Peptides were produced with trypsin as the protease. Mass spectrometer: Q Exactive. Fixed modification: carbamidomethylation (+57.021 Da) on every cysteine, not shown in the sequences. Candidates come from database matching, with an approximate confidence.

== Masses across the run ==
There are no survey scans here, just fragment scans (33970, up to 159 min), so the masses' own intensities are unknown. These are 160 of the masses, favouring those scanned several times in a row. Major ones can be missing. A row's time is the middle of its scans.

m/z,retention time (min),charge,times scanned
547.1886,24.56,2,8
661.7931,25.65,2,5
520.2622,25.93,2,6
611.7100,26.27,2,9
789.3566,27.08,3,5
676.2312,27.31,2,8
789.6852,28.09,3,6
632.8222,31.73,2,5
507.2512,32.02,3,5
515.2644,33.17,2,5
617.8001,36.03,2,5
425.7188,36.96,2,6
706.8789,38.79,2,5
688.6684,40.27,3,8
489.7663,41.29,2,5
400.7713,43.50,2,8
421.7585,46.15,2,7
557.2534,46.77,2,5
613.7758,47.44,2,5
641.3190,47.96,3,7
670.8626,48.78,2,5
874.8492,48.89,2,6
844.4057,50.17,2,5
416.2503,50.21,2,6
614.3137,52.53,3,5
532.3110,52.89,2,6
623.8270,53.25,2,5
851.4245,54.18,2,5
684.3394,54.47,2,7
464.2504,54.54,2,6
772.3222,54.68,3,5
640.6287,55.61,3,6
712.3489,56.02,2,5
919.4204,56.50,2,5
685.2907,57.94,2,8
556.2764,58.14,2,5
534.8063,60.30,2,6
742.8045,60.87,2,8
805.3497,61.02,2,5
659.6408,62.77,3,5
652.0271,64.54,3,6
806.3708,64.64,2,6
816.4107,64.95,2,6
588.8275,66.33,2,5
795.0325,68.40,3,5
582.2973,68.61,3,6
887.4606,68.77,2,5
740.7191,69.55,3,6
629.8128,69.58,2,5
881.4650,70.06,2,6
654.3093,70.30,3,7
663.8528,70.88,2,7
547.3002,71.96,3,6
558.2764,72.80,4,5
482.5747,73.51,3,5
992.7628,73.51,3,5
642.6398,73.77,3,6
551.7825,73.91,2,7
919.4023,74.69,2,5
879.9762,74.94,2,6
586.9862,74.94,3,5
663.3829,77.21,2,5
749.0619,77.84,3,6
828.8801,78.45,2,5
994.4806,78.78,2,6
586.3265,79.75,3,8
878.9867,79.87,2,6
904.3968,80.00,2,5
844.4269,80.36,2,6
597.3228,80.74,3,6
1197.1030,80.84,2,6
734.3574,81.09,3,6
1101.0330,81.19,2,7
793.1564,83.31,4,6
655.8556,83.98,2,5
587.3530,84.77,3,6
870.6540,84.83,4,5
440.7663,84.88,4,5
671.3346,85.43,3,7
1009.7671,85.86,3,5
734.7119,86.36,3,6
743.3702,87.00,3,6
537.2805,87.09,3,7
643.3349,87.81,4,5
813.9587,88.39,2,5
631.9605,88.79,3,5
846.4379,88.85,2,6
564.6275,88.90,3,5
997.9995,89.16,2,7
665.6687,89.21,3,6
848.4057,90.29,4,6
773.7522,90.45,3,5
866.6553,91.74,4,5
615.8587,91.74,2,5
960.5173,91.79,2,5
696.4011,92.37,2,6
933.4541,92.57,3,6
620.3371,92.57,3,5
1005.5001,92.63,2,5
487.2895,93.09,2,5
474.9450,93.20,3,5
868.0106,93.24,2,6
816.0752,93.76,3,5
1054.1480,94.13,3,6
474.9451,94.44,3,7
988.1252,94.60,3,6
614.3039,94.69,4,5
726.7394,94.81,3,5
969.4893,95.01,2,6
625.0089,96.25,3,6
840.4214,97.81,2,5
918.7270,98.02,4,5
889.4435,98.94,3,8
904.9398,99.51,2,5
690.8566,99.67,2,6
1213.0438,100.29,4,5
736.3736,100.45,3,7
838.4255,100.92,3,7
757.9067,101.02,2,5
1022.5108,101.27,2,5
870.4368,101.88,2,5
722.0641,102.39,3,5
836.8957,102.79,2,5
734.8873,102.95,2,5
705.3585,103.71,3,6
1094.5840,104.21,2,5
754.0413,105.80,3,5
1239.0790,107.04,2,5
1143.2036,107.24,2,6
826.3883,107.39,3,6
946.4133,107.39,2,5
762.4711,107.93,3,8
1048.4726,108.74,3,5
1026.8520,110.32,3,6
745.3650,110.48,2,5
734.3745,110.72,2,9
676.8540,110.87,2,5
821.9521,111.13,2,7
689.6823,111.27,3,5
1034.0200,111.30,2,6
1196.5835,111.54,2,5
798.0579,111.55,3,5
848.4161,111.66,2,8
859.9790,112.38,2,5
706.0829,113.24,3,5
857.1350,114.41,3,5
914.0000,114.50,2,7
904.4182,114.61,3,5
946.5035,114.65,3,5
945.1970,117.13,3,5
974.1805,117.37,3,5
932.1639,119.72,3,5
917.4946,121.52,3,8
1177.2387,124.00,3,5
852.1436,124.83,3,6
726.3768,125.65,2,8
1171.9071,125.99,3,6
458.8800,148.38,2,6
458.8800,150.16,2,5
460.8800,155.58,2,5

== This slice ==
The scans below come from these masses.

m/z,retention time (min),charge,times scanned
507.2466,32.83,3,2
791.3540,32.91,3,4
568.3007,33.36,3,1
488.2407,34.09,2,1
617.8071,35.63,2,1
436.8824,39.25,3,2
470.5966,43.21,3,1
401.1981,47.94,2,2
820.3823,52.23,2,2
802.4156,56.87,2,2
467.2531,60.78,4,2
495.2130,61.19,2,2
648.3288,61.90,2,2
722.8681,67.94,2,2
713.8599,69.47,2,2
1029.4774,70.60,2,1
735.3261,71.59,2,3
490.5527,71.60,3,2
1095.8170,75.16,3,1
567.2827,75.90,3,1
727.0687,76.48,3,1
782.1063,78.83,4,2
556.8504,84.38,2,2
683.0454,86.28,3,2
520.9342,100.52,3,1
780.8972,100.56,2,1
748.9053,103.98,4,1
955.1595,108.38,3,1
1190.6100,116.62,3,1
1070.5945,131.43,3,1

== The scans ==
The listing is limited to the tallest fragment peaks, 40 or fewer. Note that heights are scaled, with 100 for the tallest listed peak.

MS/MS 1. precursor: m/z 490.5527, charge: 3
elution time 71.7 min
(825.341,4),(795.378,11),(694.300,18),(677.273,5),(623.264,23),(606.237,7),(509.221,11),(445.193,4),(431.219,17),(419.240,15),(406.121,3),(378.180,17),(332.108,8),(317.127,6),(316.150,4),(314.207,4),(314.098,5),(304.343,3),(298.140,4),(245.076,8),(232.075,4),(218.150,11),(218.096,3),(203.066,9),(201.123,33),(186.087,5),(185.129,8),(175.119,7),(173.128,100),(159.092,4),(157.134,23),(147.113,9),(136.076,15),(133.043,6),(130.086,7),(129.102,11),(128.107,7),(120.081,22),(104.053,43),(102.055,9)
Interpretation: SILSDEMANMCAK - 99%
Ion assignments:
(825.341,4) y7,(795.378,11) unknown,(694.300,18) y6,(677.273,5) y6-NH3,(623.264,23) y5,(606.237,7) y5-NH3,(509.221,11) y4,(445.193,4) int LSDE,(431.219,17) unknown,(419.240,15) unknown,(406.121,3) int NMC,(378.180,17) y3,(332.108,8) int SDE,(317.127,6) int MAN,(316.150,4) int LSD,(314.207,4) b3,(314.098,5) int SDE-H2O,(304.343,3) unknown,(298.140,4) int LSD-H2O,(245.076,8) int DE,(232.075,4) int CA,(218.150,11) y2,(218.096,3) unknown,(203.066,9) int SD,(201.123,33) b2,(186.087,5) int AN,(185.129,8) unknown,(175.119,7) unknown,(173.128,100) a2,(159.092,4) unknown,(157.134,23) unknown,(147.113,9) y1,(136.076,15) unknown,(133.043,6) imm. C(cam),(130.086,7) y1-NH3,(129.102,11) y1-H2O,(128.107,7) unknown,(120.081,22) unknown,(104.053,43) imm. M,(102.055,9) imm. E

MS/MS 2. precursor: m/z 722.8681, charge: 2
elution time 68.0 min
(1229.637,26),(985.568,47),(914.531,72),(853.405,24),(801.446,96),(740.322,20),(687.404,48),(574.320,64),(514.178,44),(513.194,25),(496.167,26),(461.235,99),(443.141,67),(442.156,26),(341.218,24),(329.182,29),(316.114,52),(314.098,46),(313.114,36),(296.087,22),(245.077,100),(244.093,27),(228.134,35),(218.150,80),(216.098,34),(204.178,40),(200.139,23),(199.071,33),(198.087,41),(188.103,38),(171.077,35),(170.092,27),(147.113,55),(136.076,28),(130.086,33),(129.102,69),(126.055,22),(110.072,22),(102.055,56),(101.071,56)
Interpretation: QSDEALNLLNEAK - 99%
Ion assignments:
(1229.637,26) y11,(985.568,47) y9,(914.531,72) y8,(853.405,24) b8-H2O,(801.446,96) y7,(740.322,20) b7-H2O,(687.404,48) y6,(574.320,64) y5,(514.178,44) b5-NH3,(513.194,25) b5-H2O,(496.167,26) unknown,(461.235,99) y4,(443.141,67) b4-NH3,(442.156,26) b4-H2O,(341.218,24) int LNL,(329.182,29) y3-H2O,(316.114,52) int DEA,(314.098,46) b3-NH3,(313.114,36) b3-H2O,(296.087,22) unknown,(245.077,100) int DE,(244.093,27) int NE,(228.134,35) int LN,(218.150,80) y2,(216.098,34) b2,(204.178,40) unknown,(200.139,23) y2-H2O,(199.071,33) b2-NH3,(198.087,41) b2-H2O,(188.103,38) a2,(171.077,35) unknown,(170.092,27) unknown,(147.113,55) y1,(136.076,28) unknown,(130.086,33) y1-NH3,(129.102,69) y1-H2O,(126.055,22) unknown,(110.072,22) unknown,(102.055,56) imm. E,(101.071,56) a1

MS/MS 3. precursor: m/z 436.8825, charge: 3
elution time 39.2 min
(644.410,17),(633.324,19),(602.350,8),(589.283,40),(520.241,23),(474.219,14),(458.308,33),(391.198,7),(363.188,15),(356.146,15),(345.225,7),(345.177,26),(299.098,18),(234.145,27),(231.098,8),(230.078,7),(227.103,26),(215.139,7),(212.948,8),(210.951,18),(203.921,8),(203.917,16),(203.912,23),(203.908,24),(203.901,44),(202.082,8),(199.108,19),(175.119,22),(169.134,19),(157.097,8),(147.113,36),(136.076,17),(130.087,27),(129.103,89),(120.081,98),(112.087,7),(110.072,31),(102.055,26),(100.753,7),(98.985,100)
Interpretation: KFDELSPEESK - 99%
Ion assignments:
(644.410,17) unknown,(633.324,19) b5,(602.350,8) unknown,(589.283,40) y5,(520.241,23) b4,(474.219,14) y4-H2O,(458.308,33) unknown,(391.198,7) b3,(363.188,15) y3,(356.146,15) int PEE,(345.225,7) unknown,(345.177,26) y3-H2O,(299.098,18) unknown,(234.145,27) y2,(231.098,8) unknown,(230.078,7) unknown,(227.103,26) unknown,(215.139,7) unknown,(212.948,8) unknown,(210.951,18) unknown,(203.921,8) unknown,(203.917,16) unknown,(203.912,23) unknown,(203.908,24) unknown,(203.901,44) unknown,(202.082,8) unknown,(199.108,19) unknown,(175.119,22) unknown,(169.134,19) unknown,(157.097,8) unknown,(147.113,36) y1,(136.076,17) unknown,(130.087,27) y1-NH3,(129.103,89) y1-H2O,(120.081,98) imm. F,(112.087,7) unknown,(110.072,31) unknown,(102.055,26) imm. E,(100.753,7) unknown,(98.985,100) unknown

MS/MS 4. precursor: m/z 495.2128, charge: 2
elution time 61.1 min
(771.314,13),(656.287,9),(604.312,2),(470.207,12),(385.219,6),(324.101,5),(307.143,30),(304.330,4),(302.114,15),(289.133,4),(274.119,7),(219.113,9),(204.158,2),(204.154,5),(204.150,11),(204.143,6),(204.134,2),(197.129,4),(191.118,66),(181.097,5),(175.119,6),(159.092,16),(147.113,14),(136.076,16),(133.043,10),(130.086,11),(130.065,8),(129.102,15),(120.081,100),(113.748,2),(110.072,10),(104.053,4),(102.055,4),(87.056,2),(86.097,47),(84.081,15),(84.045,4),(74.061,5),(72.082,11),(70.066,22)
Interpretation: AFDWYCK - 98%
Ion assignments:
(771.314,13) y5,(656.287,9) y4,(604.312,2) unknown,(470.207,12) y3,(385.219,6) unknown,(324.101,5) int YC,(307.143,30) y2,(304.330,4) unknown,(302.114,15) int DW,(289.133,4) y2-H2O,(274.119,7) int DW-CO,(219.113,9) b2,(204.158,2) unknown,(204.154,5) unknown,(204.150,11) unknown,(204.143,6) unknown,(204.134,2) unknown,(197.129,4) unknown,(191.118,66) a2,(181.097,5) unknown,(175.119,6) unknown,(159.092,16) imm. W,(147.113,14) y1,(136.076,16) imm. Y,(133.043,10) imm. C(cam),(130.086,11) y1-NH3,(130.065,8) unknown,(129.102,15) y1-H2O,(120.081,100) imm. F,(113.748,2) unknown,(110.072,10) unknown,(104.053,4) unknown,(102.055,4) unknown,(87.056,2) unknown,(86.097,47) unknown,(84.081,15) imm. K-NH3,(84.045,4) unknown,(74.061,5) unknown,(72.082,11) unknown,(70.066,22) unknown

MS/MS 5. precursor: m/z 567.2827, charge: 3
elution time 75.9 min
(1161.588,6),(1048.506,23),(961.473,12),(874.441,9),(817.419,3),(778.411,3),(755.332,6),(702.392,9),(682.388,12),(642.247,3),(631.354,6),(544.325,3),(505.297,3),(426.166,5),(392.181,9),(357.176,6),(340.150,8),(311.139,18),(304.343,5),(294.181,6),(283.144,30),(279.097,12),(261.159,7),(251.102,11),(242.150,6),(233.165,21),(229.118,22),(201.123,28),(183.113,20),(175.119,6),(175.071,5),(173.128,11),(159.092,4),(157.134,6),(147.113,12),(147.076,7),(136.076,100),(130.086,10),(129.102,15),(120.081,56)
Interpretation: LDYFISSGDASHIFK - 99%
Ion assignments:
(1161.588,6) y11,(1048.506,23) y10,(961.473,12) y9,(874.441,9) y8,(817.419,3) y7,(778.411,3) unknown,(755.332,6) unknown,(702.392,9) y6,(682.388,12) unknown,(642.247,3) unknown,(631.354,6) y5,(544.325,3) y4,(505.297,3) unknown,(426.166,5) int DYF,(392.181,9) b3,(357.176,6) unknown,(340.150,8) unknown,(311.139,18) int YF,(304.343,5) unknown,(294.181,6) y2,(283.144,30) int YF-CO,(279.097,12) int DY,(261.159,7) int FI,(251.102,11) int DY-CO,(242.150,6) unknown,(233.165,21) int FI-CO,(229.118,22) b2,(201.123,28) a2,(183.113,20) unknown,(175.119,6) unknown,(175.071,5) int SS,(173.128,11) unknown,(159.092,4) unknown,(157.134,6) unknown,(147.113,12) y1,(147.076,7) int SS-CO,(136.076,100) imm. Y,(130.086,10) y1-NH3,(129.102,15) y1-H2O,(120.081,56) imm. F

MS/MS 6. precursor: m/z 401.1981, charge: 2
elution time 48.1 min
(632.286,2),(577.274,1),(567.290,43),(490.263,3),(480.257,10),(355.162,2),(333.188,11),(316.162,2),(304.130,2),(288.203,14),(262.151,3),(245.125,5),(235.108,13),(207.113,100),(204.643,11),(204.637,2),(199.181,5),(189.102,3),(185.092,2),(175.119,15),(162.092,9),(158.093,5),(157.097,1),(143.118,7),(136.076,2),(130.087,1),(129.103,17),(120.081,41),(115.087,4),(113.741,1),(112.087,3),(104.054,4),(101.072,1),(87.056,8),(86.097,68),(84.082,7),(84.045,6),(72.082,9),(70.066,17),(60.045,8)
Interpretation: not identified

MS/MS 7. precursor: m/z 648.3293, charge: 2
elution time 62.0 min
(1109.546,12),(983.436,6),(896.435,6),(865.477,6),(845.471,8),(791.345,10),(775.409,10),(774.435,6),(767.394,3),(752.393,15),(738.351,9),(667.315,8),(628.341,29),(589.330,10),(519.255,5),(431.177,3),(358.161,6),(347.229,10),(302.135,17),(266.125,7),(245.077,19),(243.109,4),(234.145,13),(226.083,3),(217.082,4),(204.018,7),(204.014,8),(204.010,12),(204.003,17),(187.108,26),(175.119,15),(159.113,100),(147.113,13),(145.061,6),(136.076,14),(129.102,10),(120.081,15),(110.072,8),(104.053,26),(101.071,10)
Interpretation: SVDEIYNQLSK - 99%
Ion assignments:
(1109.546,12) y9,(983.436,6) unknown,(896.435,6) unknown,(865.477,6) y7,(845.471,8) unknown,(791.345,10) unknown,(775.409,10) unknown,(774.435,6) unknown,(767.394,3) unknown,(752.393,15) y6,(738.351,9) unknown,(667.315,8) unknown,(628.341,29) unknown,(589.330,10) y5,(519.255,5) int IYNQ,(431.177,3) b4,(358.161,6) int DEI,(347.229,10) y3,(302.135,17) b3,(266.125,7) unknown,(245.077,19) int DE,(243.109,4) int NQ,(234.145,13) y2,(226.083,3) unknown,(217.082,4) int DE-CO,(204.018,7) unknown,(204.014,8) unknown,(204.010,12) unknown,(204.003,17) unknown,(187.108,26) b2,(175.119,15) unknown,(159.113,100) a2,(147.113,13) y1,(145.061,6) unknown,(136.076,14) imm. Y,(129.102,10) y1-H2O,(120.081,15) unknown,(110.072,8) unknown,(104.053,26) unknown,(101.071,10) imm. Q

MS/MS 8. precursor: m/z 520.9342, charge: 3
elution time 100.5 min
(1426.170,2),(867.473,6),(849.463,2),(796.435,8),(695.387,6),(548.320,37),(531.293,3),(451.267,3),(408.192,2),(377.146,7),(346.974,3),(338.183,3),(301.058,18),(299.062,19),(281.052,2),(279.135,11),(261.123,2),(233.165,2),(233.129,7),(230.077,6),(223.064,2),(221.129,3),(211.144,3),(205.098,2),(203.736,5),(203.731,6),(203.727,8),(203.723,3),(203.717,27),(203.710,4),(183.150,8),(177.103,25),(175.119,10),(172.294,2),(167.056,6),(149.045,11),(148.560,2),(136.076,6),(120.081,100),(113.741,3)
Interpretation: GFNDFIATFPLYR - 99%
Ion assignments:
(1426.170,2) unknown,(867.473,6) y7,(849.463,2) y7-H2O,(796.435,8) y6,(695.387,6) y5,(548.320,37) y4,(531.293,3) y4-NH3,(451.267,3) y3,(408.192,2) unknown,(377.146,7) int FND,(346.974,3) unknown,(338.183,3) y2,(301.058,18) unknown,(299.062,19) unknown,(281.052,2) unknown,(279.135,11) unknown,(261.123,2) unknown,(233.165,2) unknown,(233.129,7) unknown,(230.077,6) int ND,(223.064,2) unknown,(221.129,3) unknown,(211.144,3) int PL,(205.098,2) b2,(203.736,5) unknown,(203.731,6) unknown,(203.727,8) unknown,(203.723,3) unknown,(203.717,27) unknown,(203.710,4) unknown,(183.150,8) int PL-CO,(177.103,25) a2,(175.119,10) y1,(172.294,2) unknown,(167.056,6) unknown,(149.045,11) unknown,(148.560,2) unknown,(136.076,6) imm. Y,(120.081,100) imm. F,(113.741,3) unknown

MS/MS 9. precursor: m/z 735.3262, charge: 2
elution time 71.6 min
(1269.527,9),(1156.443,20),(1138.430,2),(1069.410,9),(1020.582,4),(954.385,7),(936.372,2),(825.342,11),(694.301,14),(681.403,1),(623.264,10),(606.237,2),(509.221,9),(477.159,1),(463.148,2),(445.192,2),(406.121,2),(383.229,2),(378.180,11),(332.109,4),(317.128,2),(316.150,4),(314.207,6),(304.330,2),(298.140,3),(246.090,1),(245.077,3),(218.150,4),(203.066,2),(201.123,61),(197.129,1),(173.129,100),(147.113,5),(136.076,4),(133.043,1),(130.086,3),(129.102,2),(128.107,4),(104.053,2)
The same neutral mass as scan 1, in a different charge state and at about the same time. The peaks in common include scan 1's b3, y1, y2, y3, y4, y5, y6 and y7.
Interpretation: SILSDEMANMCAK - 99%
Ion assignments:
(1269.527,9) y11,(1156.443,20) y10,(1138.430,2) y10-H2O,(1069.410,9) y9,(1020.582,4) unknown,(954.385,7) y8,(936.372,2) y8-H2O,(825.342,11) y7,(694.301,14) y6,(681.403,1) unknown,(623.264,10) y5,(606.237,2) y5-NH3,(509.221,9) y4,(477.159,1) int ANMC,(463.148,2) int SDEM,(445.192,2) int LSDE,(406.121,2) int NMC,(383.229,2) b4-H2O,(378.180,11) y3,(332.109,4) int SDE,(317.128,2) int MAN,(316.150,4) int LSD,(314.207,6) b3,(304.330,2) unknown,(298.140,3) int LSD-H2O,(246.090,1) int NM,(245.077,3) int DE,(218.150,4) y2,(203.066,2) int SD,(201.123,61) b2,(197.129,1) unknown,(173.129,100) a2,(147.113,5) y1,(136.076,4) unknown,(133.043,1) imm. C(cam),(130.086,3) y1-NH3,(129.102,2) y1-H2O,(128.107,4) unknown,(104.053,2) imm. M

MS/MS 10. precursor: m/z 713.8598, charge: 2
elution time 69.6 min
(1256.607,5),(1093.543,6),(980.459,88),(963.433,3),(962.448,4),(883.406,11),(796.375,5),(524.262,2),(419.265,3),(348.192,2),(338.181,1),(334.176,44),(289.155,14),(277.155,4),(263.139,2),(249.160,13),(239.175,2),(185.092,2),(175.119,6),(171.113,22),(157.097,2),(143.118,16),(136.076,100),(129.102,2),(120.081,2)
Interpretation: AVYLPSGSQWYR - 99%
Ion assignments:
(1256.607,5) y10,(1093.543,6) y9,(980.459,88) y8,(963.433,3) y8-NH3,(962.448,4) y8-H2O,(883.406,11) y7,(796.375,5) y6,(524.262,2) y3,(419.265,3) unknown,(348.192,2) unknown,(338.181,1) y2,(334.176,44) b3,(289.155,14) unknown,(277.155,4) int YL,(263.139,2) int VY,(249.160,13) int YL-CO,(239.175,2) unknown,(185.092,2) int PS,(175.119,6) y1,(171.113,22) b2,(157.097,2) int PS-CO,(143.118,16) a2,(136.076,100) imm. Y,(129.102,2) unknown,(120.081,2) unknown

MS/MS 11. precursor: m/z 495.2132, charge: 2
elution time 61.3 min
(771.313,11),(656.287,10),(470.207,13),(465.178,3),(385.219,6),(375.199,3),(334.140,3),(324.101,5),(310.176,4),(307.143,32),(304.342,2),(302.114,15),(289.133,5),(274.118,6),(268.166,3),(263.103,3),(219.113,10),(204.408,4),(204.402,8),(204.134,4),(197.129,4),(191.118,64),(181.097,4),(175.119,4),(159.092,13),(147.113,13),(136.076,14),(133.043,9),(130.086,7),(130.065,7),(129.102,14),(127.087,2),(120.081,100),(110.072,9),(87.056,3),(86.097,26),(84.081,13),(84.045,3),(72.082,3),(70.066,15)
The same precursor as scan 4 and at about the same time. The peaks in common include that scan's b2, y1, y2, y3, y4 and y5.
Interpretation: AFDWYCK - 99%
Ion assignments:
(771.313,11) y5,(656.287,10) y4,(470.207,13) y3,(465.178,3) int DWY,(385.219,6) unknown,(375.199,3) unknown,(334.140,3) b3,(324.101,5) int YC,(310.176,4) unknown,(307.143,32) y2,(304.342,2) unknown,(302.114,15) int DW,(289.133,5) y2-H2O,(274.118,6) int DW-CO,(268.166,3) unknown,(263.103,3) int FD,(219.113,10) b2,(204.408,4) unknown,(204.402,8) unknown,(204.134,4) unknown,(197.129,4) unknown,(191.118,64) a2,(181.097,4) unknown,(175.119,4) unknown,(159.092,13) imm. W,(147.113,13) y1,(136.076,14) imm. Y,(133.043,9) imm. C(cam),(130.086,7) y1-NH3,(130.065,7) unknown,(129.102,14) y1-H2O,(127.087,2) unknown,(120.081,100) imm. F,(110.072,9) unknown,(87.056,3) unknown,(86.097,26) unknown,(84.081,13) imm. K-NH3,(84.045,3) unknown,(72.082,3) unknown,(70.066,15) unknown

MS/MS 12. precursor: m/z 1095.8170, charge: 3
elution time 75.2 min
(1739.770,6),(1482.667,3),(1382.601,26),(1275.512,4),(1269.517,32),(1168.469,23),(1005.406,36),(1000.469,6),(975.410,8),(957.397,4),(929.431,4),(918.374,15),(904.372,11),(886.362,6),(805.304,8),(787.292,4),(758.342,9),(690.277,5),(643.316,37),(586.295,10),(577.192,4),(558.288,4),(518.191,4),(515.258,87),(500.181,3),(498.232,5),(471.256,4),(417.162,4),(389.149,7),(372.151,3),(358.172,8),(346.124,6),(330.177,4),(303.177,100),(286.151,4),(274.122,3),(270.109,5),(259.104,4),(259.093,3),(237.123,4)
Interpretation: ASEECLDVAGNEASIGSNVLTYSCDGAPDQR - 99%
Ion assignments:
(1739.770,6) y16,(1482.667,3) unknown,(1382.601,26) y12,(1275.512,4) b12,(1269.517,32) y11,(1168.469,23) y10,(1005.406,36) y9,(1000.469,6) unknown,(975.410,8) b9,(957.397,4) b9-H2O,(929.431,4) unknown,(918.374,15) y8,(904.372,11) b8,(886.362,6) b8-H2O,(805.304,8) b7,(787.292,4) b7-H2O,(758.342,9) y7,(690.277,5) b6,(643.316,37) y6,(586.295,10) y5,(577.192,4) b5,(558.288,4) unknown,(518.191,4) int ECLD,(515.258,87) y4,(500.181,3) unknown,(498.232,5) y4-NH3,(471.256,4) unknown,(417.162,4) b4,(389.149,7) int CLD,(372.151,3) int AGNE,(358.172,8) int GSNV,(346.124,6) int SEE,(330.177,4) unknown,(303.177,100) y2,(286.151,4) y2-NH3,(274.122,3) int CL,(270.109,5) b3-H2O,(259.104,4) int GSN,(259.093,3) int EE,(237.123,4) unknown

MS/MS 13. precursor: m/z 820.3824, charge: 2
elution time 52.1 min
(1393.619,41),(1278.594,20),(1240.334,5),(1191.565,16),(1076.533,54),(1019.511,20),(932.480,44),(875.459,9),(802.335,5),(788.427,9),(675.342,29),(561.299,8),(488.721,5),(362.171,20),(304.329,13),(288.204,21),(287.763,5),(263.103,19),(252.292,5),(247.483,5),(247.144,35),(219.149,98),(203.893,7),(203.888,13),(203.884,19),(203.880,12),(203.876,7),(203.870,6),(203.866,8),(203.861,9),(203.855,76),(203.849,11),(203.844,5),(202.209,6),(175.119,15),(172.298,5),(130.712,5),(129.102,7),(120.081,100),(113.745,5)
Interpretation: VFDSDGSGSINSGELR - 99%
Ion assignments:
(1393.619,41) y14,(1278.594,20) y13,(1240.334,5) unknown,(1191.565,16) y12,(1076.533,54) y11,(1019.511,20) y10,(932.480,44) y9,(875.459,9) y8,(802.335,5) unknown,(788.427,9) y7,(675.342,29) y6,(561.299,8) y5,(488.721,5) unknown,(362.171,20) b3,(304.329,13) unknown,(288.204,21) y2,(287.763,5) unknown,(263.103,19) int FD,(252.292,5) unknown,(247.483,5) unknown,(247.144,35) b2,(219.149,98) a2,(203.893,7) unknown,(203.888,13) unknown,(203.884,19) unknown,(203.880,12) unknown,(203.876,7) unknown,(203.870,6) unknown,(203.866,8) unknown,(203.861,9) unknown,(203.855,76) unknown,(203.849,11) unknown,(203.844,5) unknown,(202.209,6) unknown,(175.119,15) y1,(172.298,5) unknown,(130.712,5) unknown,(129.102,7) unknown,(120.081,100) imm. F,(113.745,5) unknown

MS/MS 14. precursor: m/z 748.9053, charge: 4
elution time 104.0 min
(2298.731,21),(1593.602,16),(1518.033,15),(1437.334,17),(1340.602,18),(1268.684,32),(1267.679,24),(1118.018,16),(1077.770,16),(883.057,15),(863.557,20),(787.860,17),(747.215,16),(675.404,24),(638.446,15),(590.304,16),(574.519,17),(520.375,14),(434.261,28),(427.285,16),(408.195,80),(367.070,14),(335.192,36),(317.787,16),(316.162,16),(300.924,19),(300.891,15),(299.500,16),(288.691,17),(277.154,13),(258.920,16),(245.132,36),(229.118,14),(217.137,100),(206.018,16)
Interpretation: MIYLPVNRPISAGFLDVTAQMQLVTSK - 60%
Ion assignments:
(2298.731,21) unknown,(1593.602,16) unknown,(1518.033,15) unknown,(1437.334,17) unknown,(1340.602,18) unknown,(1268.684,32) b11-NH3 13C,(1267.679,24) b11-NH3,(1118.018,16) unknown,(1077.770,16) unknown,(883.057,15) unknown,(863.557,20) unknown,(787.860,17) unknown,(747.215,16) unknown,(675.404,24) y6,(638.446,15) unknown,(590.304,16) unknown,(574.519,17) unknown,(520.375,14) unknown,(434.261,28) y4,(427.285,16) unknown,(408.195,80) b3,(367.070,14) unknown,(335.192,36) y3,(317.787,16) unknown,(316.162,16) unknown,(300.924,19) unknown,(300.891,15) unknown,(299.500,16) unknown,(288.691,17) unknown,(277.154,13) int IY,(258.920,16) unknown,(245.132,36) b2,(229.118,14) int LD,(217.137,100) a2,(206.018,16) unknown

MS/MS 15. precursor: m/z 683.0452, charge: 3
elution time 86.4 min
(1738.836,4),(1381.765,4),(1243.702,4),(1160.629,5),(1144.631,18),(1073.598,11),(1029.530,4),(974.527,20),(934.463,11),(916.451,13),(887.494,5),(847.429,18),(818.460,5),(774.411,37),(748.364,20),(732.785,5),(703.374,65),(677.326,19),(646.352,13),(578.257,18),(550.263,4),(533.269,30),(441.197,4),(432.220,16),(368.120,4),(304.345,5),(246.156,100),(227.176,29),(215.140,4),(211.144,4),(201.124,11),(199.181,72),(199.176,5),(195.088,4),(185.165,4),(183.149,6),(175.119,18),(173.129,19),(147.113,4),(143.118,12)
Interpretation: ILPIDDHVAVSIAGLTADAR - 99%
Ion assignments:
(1738.836,4) unknown,(1381.765,4) unknown,(1243.702,4) y13,(1160.629,5) b11,(1144.631,18) y12,(1073.598,11) b10,(1029.530,4) unknown,(974.527,20) b9,(934.463,11) unknown,(916.451,13) unknown,(887.494,5) y9,(847.429,18) unknown,(818.460,5) unknown,(774.411,37) y8,(748.364,20) unknown,(732.785,5) unknown,(703.374,65) y7,(677.326,19) int PIDDHV,(646.352,13) y6,(578.257,18) int PIDDH,(550.263,4) unknown,(533.269,30) y5,(441.197,4) int PIDD,(432.220,16) y4,(368.120,4) int DDH,(304.345,5) unknown,(246.156,100) y2,(227.176,29) b2,(215.140,4) int LT,(211.144,4) int LP,(201.124,11) int SI,(199.181,72) a2,(199.176,5) unknown,(195.088,4) unknown,(185.165,4) unknown,(183.149,6) int LP-CO,(175.119,18) y1,(173.129,19) int SI-CO,(147.113,4) unknown,(143.118,12) unknown

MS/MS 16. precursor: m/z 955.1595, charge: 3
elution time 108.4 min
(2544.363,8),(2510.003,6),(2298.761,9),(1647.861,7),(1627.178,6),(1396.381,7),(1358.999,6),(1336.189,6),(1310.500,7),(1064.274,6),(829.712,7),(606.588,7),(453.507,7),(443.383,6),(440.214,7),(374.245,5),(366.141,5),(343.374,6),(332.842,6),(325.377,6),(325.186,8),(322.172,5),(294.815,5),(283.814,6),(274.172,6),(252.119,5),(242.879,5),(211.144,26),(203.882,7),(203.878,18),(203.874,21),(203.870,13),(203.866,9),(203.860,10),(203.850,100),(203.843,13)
Interpretation: unidentified

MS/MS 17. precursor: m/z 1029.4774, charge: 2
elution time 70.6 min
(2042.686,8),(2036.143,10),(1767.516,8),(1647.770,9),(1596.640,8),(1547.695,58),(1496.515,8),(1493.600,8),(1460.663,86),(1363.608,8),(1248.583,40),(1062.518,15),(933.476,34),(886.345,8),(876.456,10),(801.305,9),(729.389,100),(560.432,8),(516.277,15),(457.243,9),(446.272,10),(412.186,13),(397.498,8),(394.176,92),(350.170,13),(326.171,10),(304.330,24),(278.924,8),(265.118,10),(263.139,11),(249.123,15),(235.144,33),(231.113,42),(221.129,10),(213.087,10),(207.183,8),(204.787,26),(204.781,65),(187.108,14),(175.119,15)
Interpretation: FTYVSPDGEEGFPGEVTAR - 99%
Ion assignments:
(2042.686,8) unknown,(2036.143,10) unknown,(1767.516,8) unknown,(1647.770,9) unknown,(1596.640,8) unknown,(1547.695,58) y15,(1496.515,8) unknown,(1493.600,8) unknown,(1460.663,86) y14,(1363.608,8) y13,(1248.583,40) y12,(1062.518,15) y10,(933.476,34) y9,(886.345,8) unknown,(876.456,10) y8,(801.305,9) unknown,(729.389,100) y7,(560.432,8) unknown,(516.277,15) unknown,(457.243,9) unknown,(446.272,10) y4,(412.186,13) b3,(397.498,8) unknown,(394.176,92) b3-H2O,(350.170,13) int YVS,(326.171,10) unknown,(304.330,24) unknown,(278.924,8) unknown,(265.118,10) int TY,(263.139,11) int YV,(249.123,15) b2,(235.144,33) int YV-CO,(231.113,42) b2-H2O,(221.129,10) a2,(213.087,10) int PD,(207.183,8) unknown,(204.787,26) unknown,(204.781,65) unknown,(187.108,14) int VS,(175.119,15) y1

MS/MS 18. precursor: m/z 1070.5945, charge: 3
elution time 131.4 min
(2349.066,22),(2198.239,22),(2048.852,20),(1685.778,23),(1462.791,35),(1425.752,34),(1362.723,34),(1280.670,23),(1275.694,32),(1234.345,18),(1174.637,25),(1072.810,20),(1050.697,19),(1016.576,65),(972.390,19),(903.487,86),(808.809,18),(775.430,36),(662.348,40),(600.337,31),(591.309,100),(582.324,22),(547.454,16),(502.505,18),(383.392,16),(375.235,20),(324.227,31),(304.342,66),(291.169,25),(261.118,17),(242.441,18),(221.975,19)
Interpretation: GTITNILEENVLQPLLVSTSAIQLASETVR - 90%
Ion assignments:
(2349.066,22) unknown,(2198.239,22) unknown,(2048.852,20) unknown,(1685.778,23) unknown,(1462.791,35) unknown,(1425.752,34) b13,(1362.723,34) y13,(1280.670,23) b12-NH3,(1275.694,32) y12,(1234.345,18) unknown,(1174.637,25) y11,(1072.810,20) unknown,(1050.697,19) unknown,(1016.576,65) y9,(972.390,19) unknown,(903.487,86) y8,(808.809,18) unknown,(775.430,36) y7,(662.348,40) y6,(600.337,31) b6,(591.309,100) y5,(582.324,22) b6-H2O,(547.454,16) unknown,(502.505,18) unknown,(383.392,16) unknown,(375.235,20) y3,(324.227,31) int PLL,(304.342,66) unknown,(291.169,25) unknown,(261.118,17) unknown,(242.441,18) unknown,(221.975,19) unknown

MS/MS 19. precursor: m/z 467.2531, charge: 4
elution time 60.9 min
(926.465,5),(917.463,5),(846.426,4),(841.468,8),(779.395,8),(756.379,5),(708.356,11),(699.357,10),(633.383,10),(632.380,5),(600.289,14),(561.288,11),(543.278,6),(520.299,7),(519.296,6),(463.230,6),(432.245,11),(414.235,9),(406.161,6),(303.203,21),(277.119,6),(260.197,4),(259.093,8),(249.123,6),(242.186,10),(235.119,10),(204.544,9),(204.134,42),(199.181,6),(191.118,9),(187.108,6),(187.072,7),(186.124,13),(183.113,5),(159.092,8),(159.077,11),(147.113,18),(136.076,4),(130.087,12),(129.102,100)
Interpretation: IKPHIDHVFAFEEVGK - 99%
Ion assignments:
(926.465,5) y8,(917.463,5) unknown,(846.426,4) unknown,(841.468,8) b7,(779.395,8) y7,(756.379,5) unknown,(708.356,11) y6,(699.357,10) int PHIDHV,(633.383,10) unknown,(632.380,5) unknown,(600.289,14) int PHIDH,(561.288,11) y5,(543.278,6) y5-H2O,(520.299,7) unknown,(519.296,6) unknown,(463.230,6) int PHID,(432.245,11) y4,(414.235,9) y4-H2O,(406.161,6) int FEE,(303.203,21) y3,(277.119,6) unknown,(260.197,4) unknown,(259.093,8) unknown,(249.123,6) unknown,(242.186,10) b2,(235.119,10) unknown,(204.544,9) unknown,(204.134,42) y2,(199.181,6) unknown,(191.118,9) unknown,(187.108,6) y2-NH3,(187.072,7) unknown,(186.124,13) y2-H2O,(183.113,5) unknown,(159.092,8) unknown,(159.077,11) unknown,(147.113,18) y1,(136.076,4) unknown,(130.087,12) y1-NH3,(129.102,100) y1-H2O

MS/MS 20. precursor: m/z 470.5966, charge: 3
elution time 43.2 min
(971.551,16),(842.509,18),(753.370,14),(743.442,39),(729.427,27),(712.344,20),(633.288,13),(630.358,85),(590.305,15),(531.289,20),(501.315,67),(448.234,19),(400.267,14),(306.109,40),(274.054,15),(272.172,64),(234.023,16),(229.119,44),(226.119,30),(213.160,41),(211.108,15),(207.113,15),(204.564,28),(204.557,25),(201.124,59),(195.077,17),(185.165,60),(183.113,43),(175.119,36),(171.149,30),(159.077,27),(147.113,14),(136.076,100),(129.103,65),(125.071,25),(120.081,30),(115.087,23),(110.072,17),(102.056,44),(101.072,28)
Interpretation: NPQVEVLETKPR - 99%
Ion assignments:
(971.551,16) y8,(842.509,18) y7,(753.370,14) unknown,(743.442,39) y6,(729.427,27) unknown,(712.344,20) unknown,(633.288,13) unknown,(630.358,85) y5,(590.305,15) unknown,(531.289,20) unknown,(501.315,67) y4,(448.234,19) unknown,(400.267,14) y3,(306.109,40) unknown,(274.054,15) unknown,(272.172,64) y2,(234.023,16) unknown,(229.119,44) unknown,(226.119,30) unknown,(213.160,41) unknown,(211.108,15) unknown,(207.113,15) unknown,(204.564,28) unknown,(204.557,25) unknown,(201.124,59) unknown,(195.077,17) b2-NH3,(185.165,60) unknown,(183.113,43) unknown,(175.119,36) y1,(171.149,30) unknown,(159.077,27) unknown,(147.113,14) unknown,(136.076,100) unknown,(129.103,65) unknown,(125.071,25) unknown,(120.081,30) unknown,(115.087,23) unknown,(110.072,17) unknown,(102.056,44) imm. E,(101.072,28) imm. Q

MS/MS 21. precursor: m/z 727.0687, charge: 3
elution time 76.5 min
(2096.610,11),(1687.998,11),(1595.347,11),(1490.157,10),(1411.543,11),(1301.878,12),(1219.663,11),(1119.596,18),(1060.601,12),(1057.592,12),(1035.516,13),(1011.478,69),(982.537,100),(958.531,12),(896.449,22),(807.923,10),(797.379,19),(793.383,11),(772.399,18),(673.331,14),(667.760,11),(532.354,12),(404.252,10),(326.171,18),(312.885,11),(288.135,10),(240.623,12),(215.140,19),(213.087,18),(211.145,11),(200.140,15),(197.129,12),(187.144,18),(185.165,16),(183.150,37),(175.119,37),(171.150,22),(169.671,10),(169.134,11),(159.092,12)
Interpretation: KYVATLGVEVHPLVFYTSR - 90%
Ion assignments:
(2096.610,11) unknown,(1687.998,11) unknown,(1595.347,11) unknown,(1490.157,10) unknown,(1411.543,11) unknown,(1301.878,12) unknown,(1219.663,11) unknown,(1119.596,18) y9,(1060.601,12) b10,(1057.592,12) unknown,(1035.516,13) unknown,(1011.478,69) unknown,(982.537,100) y8,(958.531,12) unknown,(896.449,22) unknown,(807.923,10) unknown,(797.379,19) unknown,(793.383,11) unknown,(772.399,18) y6,(673.331,14) y5,(667.760,11) unknown,(532.354,12) unknown,(404.252,10) unknown,(326.171,18) unknown,(312.885,11) unknown,(288.135,10) unknown,(240.623,12) unknown,(215.140,19) unknown,(213.087,18) unknown,(211.145,11) unknown,(200.140,15) unknown,(197.129,12) unknown,(187.144,18) unknown,(185.165,16) unknown,(183.150,37) unknown,(175.119,37) y1,(171.150,22) unknown,(169.671,10) unknown,(169.134,11) unknown,(159.092,12) unknown

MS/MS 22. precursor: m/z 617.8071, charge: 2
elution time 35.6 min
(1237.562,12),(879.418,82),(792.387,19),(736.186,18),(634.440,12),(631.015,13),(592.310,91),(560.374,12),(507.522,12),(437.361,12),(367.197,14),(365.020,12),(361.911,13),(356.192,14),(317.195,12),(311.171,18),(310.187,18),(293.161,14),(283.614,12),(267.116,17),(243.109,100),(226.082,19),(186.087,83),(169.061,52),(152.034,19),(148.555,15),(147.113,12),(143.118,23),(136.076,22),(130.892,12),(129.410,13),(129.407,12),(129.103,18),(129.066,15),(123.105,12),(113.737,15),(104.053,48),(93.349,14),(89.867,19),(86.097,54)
Interpretation: GQGISAEPQGYK - 99%
Ion assignments:
(1237.562,12) unknown,(879.418,82) y8,(792.387,19) y7,(736.186,18) unknown,(634.440,12) unknown,(631.015,13) unknown,(592.310,91) y5,(560.374,12) unknown,(507.522,12) unknown,(437.361,12) unknown,(367.197,14) y3,(365.020,12) unknown,(361.911,13) unknown,(356.192,14) b4,(317.195,12) unknown,(311.171,18) unknown,(310.187,18) unknown,(293.161,14) unknown,(283.614,12) unknown,(267.116,17) unknown,(243.109,100) b3,(226.082,19) b3-NH3,(186.087,83) b2,(169.061,52) b2-NH3,(152.034,19) unknown,(148.555,15) unknown,(147.113,12) y1,(143.118,23) unknown,(136.076,22) imm. Y,(130.892,12) unknown,(129.410,13) unknown,(129.407,12) unknown,(129.103,18) y1-H2O,(129.066,15) unknown,(123.105,12) unknown,(113.737,15) unknown,(104.053,48) unknown,(93.349,14) unknown,(89.867,19) unknown,(86.097,54) imm. L/I

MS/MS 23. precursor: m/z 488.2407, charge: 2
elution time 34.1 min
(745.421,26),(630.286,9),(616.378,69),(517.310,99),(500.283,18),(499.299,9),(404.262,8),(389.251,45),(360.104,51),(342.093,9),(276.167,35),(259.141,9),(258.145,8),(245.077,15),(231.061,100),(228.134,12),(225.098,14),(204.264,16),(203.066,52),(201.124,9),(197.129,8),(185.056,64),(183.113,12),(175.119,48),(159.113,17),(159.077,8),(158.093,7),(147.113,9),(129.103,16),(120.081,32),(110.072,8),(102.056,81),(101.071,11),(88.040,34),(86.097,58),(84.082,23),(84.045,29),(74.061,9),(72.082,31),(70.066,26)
Interpretation: DDEVQITR - 99%
Ion assignments:
(745.421,26) y6,(630.286,9) unknown,(616.378,69) y5,(517.310,99) y4,(500.283,18) y4-NH3,(499.299,9) y4-H2O,(404.262,8) unknown,(389.251,45) y3,(360.104,51) b3,(342.093,9) b3-H2O,(276.167,35) y2,(259.141,9) y2-NH3,(258.145,8) unknown,(245.077,15) int DE,(231.061,100) b2,(228.134,12) int VQ,(225.098,14) unknown,(204.264,16) unknown,(203.066,52) a2,(201.124,9) unknown,(197.129,8) unknown,(185.056,64) unknown,(183.113,12) unknown,(175.119,48) y1,(159.113,17) unknown,(159.077,8) unknown,(158.093,7) y1-NH3,(147.113,9) unknown,(129.103,16) unknown,(120.081,32) unknown,(110.072,8) unknown,(102.056,81) imm. E,(101.071,11) imm. Q,(88.040,34) a1,(86.097,58) imm. L/I,(84.082,23) unknown,(84.045,29) imm. E-H2O,(74.061,9) imm. T,(72.082,31) imm. V,(70.066,26) unknown

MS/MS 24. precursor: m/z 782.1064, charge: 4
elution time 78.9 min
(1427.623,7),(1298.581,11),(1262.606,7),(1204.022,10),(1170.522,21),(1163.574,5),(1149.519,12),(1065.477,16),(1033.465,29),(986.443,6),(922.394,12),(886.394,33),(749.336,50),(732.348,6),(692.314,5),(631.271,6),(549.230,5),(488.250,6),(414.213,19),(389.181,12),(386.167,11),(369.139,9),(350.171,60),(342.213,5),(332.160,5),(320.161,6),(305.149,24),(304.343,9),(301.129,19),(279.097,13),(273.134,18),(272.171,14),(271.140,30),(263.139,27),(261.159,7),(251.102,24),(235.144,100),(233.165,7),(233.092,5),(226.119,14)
Interpretation: SVYVGNVDYSATAEELEQHFHGCGSVNR - 90%
Ion assignments:
(1427.623,7) y12,(1298.581,11) y11,(1262.606,7) unknown,(1204.022,10) y21++,(1170.522,21) y10,(1163.574,5) unknown,(1149.519,12) unknown,(1065.477,16) unknown,(1033.465,29) y9,(986.443,6) unknown,(922.394,12) unknown,(886.394,33) y8,(749.336,50) y7,(732.348,6) unknown,(692.314,5) y6,(631.271,6) unknown,(549.230,5) unknown,(488.250,6) b5-H2O,(414.213,19) unknown,(389.181,12) unknown,(386.167,11) int GNVD,(369.139,9) unknown,(350.171,60) b3,(342.213,5) unknown,(332.160,5) b3-H2O,(320.161,6) int YVG,(305.149,24) unknown,(304.343,9) unknown,(301.129,19) unknown,(279.097,13) unknown,(273.134,18) unknown,(272.171,14) unknown,(271.140,30) int VGN,(263.139,27) unknown,(261.159,7) unknown,(251.102,24) unknown,(235.144,100) unknown,(233.165,7) unknown,(233.092,5) unknown,(226.119,14) unknown

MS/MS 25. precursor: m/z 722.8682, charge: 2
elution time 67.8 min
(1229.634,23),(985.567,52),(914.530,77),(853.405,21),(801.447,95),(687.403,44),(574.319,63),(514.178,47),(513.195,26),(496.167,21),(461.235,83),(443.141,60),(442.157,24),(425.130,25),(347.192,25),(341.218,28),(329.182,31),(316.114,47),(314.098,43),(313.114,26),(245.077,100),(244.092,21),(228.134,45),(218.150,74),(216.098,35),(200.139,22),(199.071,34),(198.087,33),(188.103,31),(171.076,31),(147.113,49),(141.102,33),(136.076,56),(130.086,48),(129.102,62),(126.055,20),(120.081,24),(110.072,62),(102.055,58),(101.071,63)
Same precursor as scan 2 and at about the same time. Recurring here: that scan's y2, y4, y5, y6, y7, y8, y9 and y11.
Interpretation: QSDEALNLLNEAK - 99%
Ion assignments:
(1229.634,23) y11,(985.567,52) y9,(914.530,77) y8,(853.405,21) b8-H2O,(801.447,95) y7,(687.403,44) y6,(574.319,63) y5,(514.178,47) b5-NH3,(513.195,26) b5-H2O,(496.167,21) unknown,(461.235,83) y4,(443.141,60) b4-NH3,(442.157,24) b4-H2O,(425.130,25) unknown,(347.192,25) y3,(341.218,28) int LNL,(329.182,31) y3-H2O,(316.114,47) int DEA,(314.098,43) b3-NH3,(313.114,26) b3-H2O,(245.077,100) int DE,(244.092,21) int NE,(228.134,45) int LN,(218.150,74) y2,(216.098,35) b2,(200.139,22) y2-H2O,(199.071,34) b2-NH3,(198.087,33) b2-H2O,(188.103,31) a2,(171.076,31) unknown,(147.113,49) y1,(141.102,33) unknown,(136.076,56) unknown,(130.086,48) y1-NH3,(129.102,62) y1-H2O,(126.055,20) unknown,(120.081,24) unknown,(110.072,62) unknown,(102.055,58) imm. E,(101.071,63) a1

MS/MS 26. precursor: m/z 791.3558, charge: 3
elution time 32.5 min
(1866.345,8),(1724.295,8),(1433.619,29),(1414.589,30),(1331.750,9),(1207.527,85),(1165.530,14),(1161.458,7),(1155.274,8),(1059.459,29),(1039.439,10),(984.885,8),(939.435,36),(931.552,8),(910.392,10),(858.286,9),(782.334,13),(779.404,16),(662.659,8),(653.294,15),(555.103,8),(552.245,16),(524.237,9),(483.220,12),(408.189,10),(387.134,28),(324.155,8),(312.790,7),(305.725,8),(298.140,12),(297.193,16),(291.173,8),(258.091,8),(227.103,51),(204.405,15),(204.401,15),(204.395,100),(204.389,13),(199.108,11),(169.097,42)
Interpretation: not identified

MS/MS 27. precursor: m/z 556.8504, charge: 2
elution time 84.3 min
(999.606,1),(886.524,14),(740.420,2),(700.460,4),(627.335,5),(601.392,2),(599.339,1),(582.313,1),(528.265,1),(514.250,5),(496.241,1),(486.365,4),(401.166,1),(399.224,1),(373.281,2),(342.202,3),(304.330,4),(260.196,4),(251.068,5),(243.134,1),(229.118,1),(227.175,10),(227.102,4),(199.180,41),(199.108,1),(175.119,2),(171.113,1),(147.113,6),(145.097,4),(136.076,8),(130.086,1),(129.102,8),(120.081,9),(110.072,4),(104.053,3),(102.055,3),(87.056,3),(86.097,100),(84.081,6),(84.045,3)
Interpretation: LLGEVDLLIK - 90%
Ion assignments:
(999.606,1) y9,(886.524,14) y8,(740.420,2) b7,(700.460,4) y6,(627.335,5) b6,(601.392,2) y5,(599.339,1) a6,(582.313,1) unknown,(528.265,1) unknown,(514.250,5) unknown,(496.241,1) unknown,(486.365,4) y4,(401.166,1) int GEVD,(399.224,1) int LGEV,(373.281,2) y3,(342.202,3) int DLL,(304.330,4) unknown,(260.196,4) y2,(251.068,5) unknown,(243.134,1) unknown,(229.118,1) int EV,(227.175,10) b2,(227.102,4) unknown,(199.180,41) a2,(199.108,1) unknown,(175.119,2) unknown,(171.113,1) int LG,(147.113,6) y1,(145.097,4) unknown,(136.076,8) unknown,(130.086,1) y1-NH3,(129.102,8) y1-H2O,(120.081,9) unknown,(110.072,4) unknown,(104.053,3) unknown,(102.055,3) imm. E,(87.056,3) unknown,(86.097,100) imm. L/I,(84.081,6) imm. K-NH3,(84.045,3) imm. E-H2O

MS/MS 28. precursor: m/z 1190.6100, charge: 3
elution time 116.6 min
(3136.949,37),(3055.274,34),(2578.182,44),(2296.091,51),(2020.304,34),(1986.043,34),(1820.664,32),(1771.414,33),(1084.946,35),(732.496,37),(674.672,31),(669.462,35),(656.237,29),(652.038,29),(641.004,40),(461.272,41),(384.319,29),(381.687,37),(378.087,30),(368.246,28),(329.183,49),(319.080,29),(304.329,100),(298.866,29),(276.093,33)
Interpretation: unidentified

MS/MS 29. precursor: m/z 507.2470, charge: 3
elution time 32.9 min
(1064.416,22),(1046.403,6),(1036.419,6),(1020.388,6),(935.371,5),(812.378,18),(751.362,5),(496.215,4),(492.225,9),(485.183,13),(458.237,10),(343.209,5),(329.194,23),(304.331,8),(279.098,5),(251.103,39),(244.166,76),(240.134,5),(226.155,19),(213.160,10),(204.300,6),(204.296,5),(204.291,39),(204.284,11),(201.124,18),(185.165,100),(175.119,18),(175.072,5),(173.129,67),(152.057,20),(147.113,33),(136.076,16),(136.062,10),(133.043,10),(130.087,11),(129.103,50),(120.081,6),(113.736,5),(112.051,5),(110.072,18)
Interpretation: no confident match

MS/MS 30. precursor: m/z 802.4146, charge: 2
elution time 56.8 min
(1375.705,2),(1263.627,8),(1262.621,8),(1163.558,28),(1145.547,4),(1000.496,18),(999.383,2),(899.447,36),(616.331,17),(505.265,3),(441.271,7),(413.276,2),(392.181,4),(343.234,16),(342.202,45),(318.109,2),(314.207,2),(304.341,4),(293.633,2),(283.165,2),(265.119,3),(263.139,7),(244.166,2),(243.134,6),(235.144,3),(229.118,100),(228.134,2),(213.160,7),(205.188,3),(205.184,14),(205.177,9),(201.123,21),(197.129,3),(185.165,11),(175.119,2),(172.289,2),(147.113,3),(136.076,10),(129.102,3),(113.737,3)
Interpretation: VEIVYTPADGSEPVK - 99%
Ion assignments:
(1375.705,2) y13,(1263.627,8) y12 13C,(1262.621,8) y12,(1163.558,28) y11,(1145.547,4) y11-H2O,(1000.496,18) y10,(999.383,2) unknown,(899.447,36) y9,(616.331,17) y6,(505.265,3) int EIVY,(441.271,7) b4,(413.276,2) a4,(392.181,4) unknown,(343.234,16) y3,(342.202,45) b3,(318.109,2) unknown,(314.207,2) a3,(304.341,4) unknown,(293.633,2) unknown,(283.165,2) unknown,(265.119,3) int YT,(263.139,7) int VY,(244.166,2) unknown,(243.134,6) int EI,(235.144,3) int VY-CO,(229.118,100) b2,(228.134,2) unknown,(213.160,7) int IV,(205.188,3) unknown,(205.184,14) unknown,(205.177,9) unknown,(201.123,21) a2,(197.129,3) int PV,(185.165,11) int IV-CO,(175.119,2) unknown,(172.289,2) unknown,(147.113,3) y1,(136.076,10) imm. Y,(129.102,3) y1-H2O,(113.737,3) unknown

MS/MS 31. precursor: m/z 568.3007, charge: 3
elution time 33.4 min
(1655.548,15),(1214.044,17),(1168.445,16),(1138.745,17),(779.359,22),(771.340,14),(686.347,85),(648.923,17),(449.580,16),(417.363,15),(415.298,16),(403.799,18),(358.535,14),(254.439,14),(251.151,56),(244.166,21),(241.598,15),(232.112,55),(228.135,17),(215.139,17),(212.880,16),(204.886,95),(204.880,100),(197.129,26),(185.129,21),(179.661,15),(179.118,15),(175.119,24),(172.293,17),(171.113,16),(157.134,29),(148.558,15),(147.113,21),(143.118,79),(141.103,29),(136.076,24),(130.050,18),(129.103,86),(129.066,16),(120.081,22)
Interpretation: unknown

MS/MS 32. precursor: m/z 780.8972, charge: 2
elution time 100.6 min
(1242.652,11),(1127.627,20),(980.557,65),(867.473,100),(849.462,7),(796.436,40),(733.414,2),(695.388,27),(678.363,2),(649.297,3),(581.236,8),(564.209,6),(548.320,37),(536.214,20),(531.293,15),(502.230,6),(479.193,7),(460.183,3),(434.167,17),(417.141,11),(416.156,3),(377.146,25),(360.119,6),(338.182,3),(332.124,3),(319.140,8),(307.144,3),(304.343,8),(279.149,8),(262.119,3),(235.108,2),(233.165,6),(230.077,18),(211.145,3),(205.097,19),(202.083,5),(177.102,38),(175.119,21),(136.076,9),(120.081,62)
Same neutral mass as scan 8, in a different charge state and at about the same time. The peaks in common include scan 8's b2, y1, y2, y4, y5, y6 and y7.
Interpretation: GFNDFIATFPLYR - 99%
Ion assignments:
(1242.652,11) y10,(1127.627,20) y9,(980.557,65) y8,(867.473,100) y7,(849.462,7) y7-H2O,(796.436,40) y6,(733.414,2) unknown,(695.388,27) y5,(678.363,2) y5-NH3,(649.297,3) unknown,(581.236,8) b5,(564.209,6) b5-NH3,(548.320,37) y4,(536.214,20) unknown,(531.293,15) y4-NH3,(502.230,6) unknown,(479.193,7) unknown,(460.183,3) unknown,(434.167,17) b4,(417.141,11) b4-NH3,(416.156,3) b4-H2O,(377.146,25) int FND,(360.119,6) unknown,(338.182,3) y2,(332.124,3) unknown,(319.140,8) b3,(307.144,3) unknown,(304.343,8) unknown,(279.149,8) unknown,(262.119,3) int FN,(235.108,2) unknown,(233.165,6) unknown,(230.077,18) int ND,(211.145,3) int PL,(205.097,19) b2,(202.083,5) int ND-CO,(177.102,38) a2,(175.119,21) y1,(136.076,9) imm. Y,(120.081,62) imm. F

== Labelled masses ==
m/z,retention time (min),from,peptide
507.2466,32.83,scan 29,unknown
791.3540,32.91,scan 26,unknown
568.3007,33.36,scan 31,unknown
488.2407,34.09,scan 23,DDEVQITR
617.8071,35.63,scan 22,GQGISAEPQGYK
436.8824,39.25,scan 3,KFDELSPEESK
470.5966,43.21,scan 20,NPQVEVLETKPR
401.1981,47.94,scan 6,unknown
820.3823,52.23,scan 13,VFDSDGSGSINSGELR
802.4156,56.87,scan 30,VEIVYTPADGSEPVK
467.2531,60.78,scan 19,IKPHIDHVFAFEEVGK
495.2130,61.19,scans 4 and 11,AFDWYCK
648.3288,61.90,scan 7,SVDEIYNQLSK
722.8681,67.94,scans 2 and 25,QSDEALNLLNEAK
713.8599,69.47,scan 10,AVYLPSGSQWYR
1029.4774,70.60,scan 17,FTYVSPDGEEGFPGEVTAR
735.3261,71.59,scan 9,SILSDEMANMCAK
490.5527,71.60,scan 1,SILSDEMANMCAK
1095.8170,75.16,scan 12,ASEECLDVAGNEASIGSNVLTYSCDGAPDQR
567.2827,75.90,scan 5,LDYFISSGDASHIFK
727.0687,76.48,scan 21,KYVATLGVEVHPLVFYTSR
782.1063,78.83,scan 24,SVYVGNVDYSATAEELEQHFHGCGSVNR
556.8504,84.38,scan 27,LLGEVDLLIK
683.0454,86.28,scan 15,ILPIDDHVAVSIAGLTADAR
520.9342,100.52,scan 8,GFNDFIATFPLYR
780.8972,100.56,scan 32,GFNDFIATFPLYR
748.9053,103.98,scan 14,MIYLPVNRPISAGFLDVTAQMQLVTSK (uncertain)
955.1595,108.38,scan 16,unknown
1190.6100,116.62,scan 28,unknown
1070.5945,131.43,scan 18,GTITNILEENVLQPLLVSTSAIQLASETVR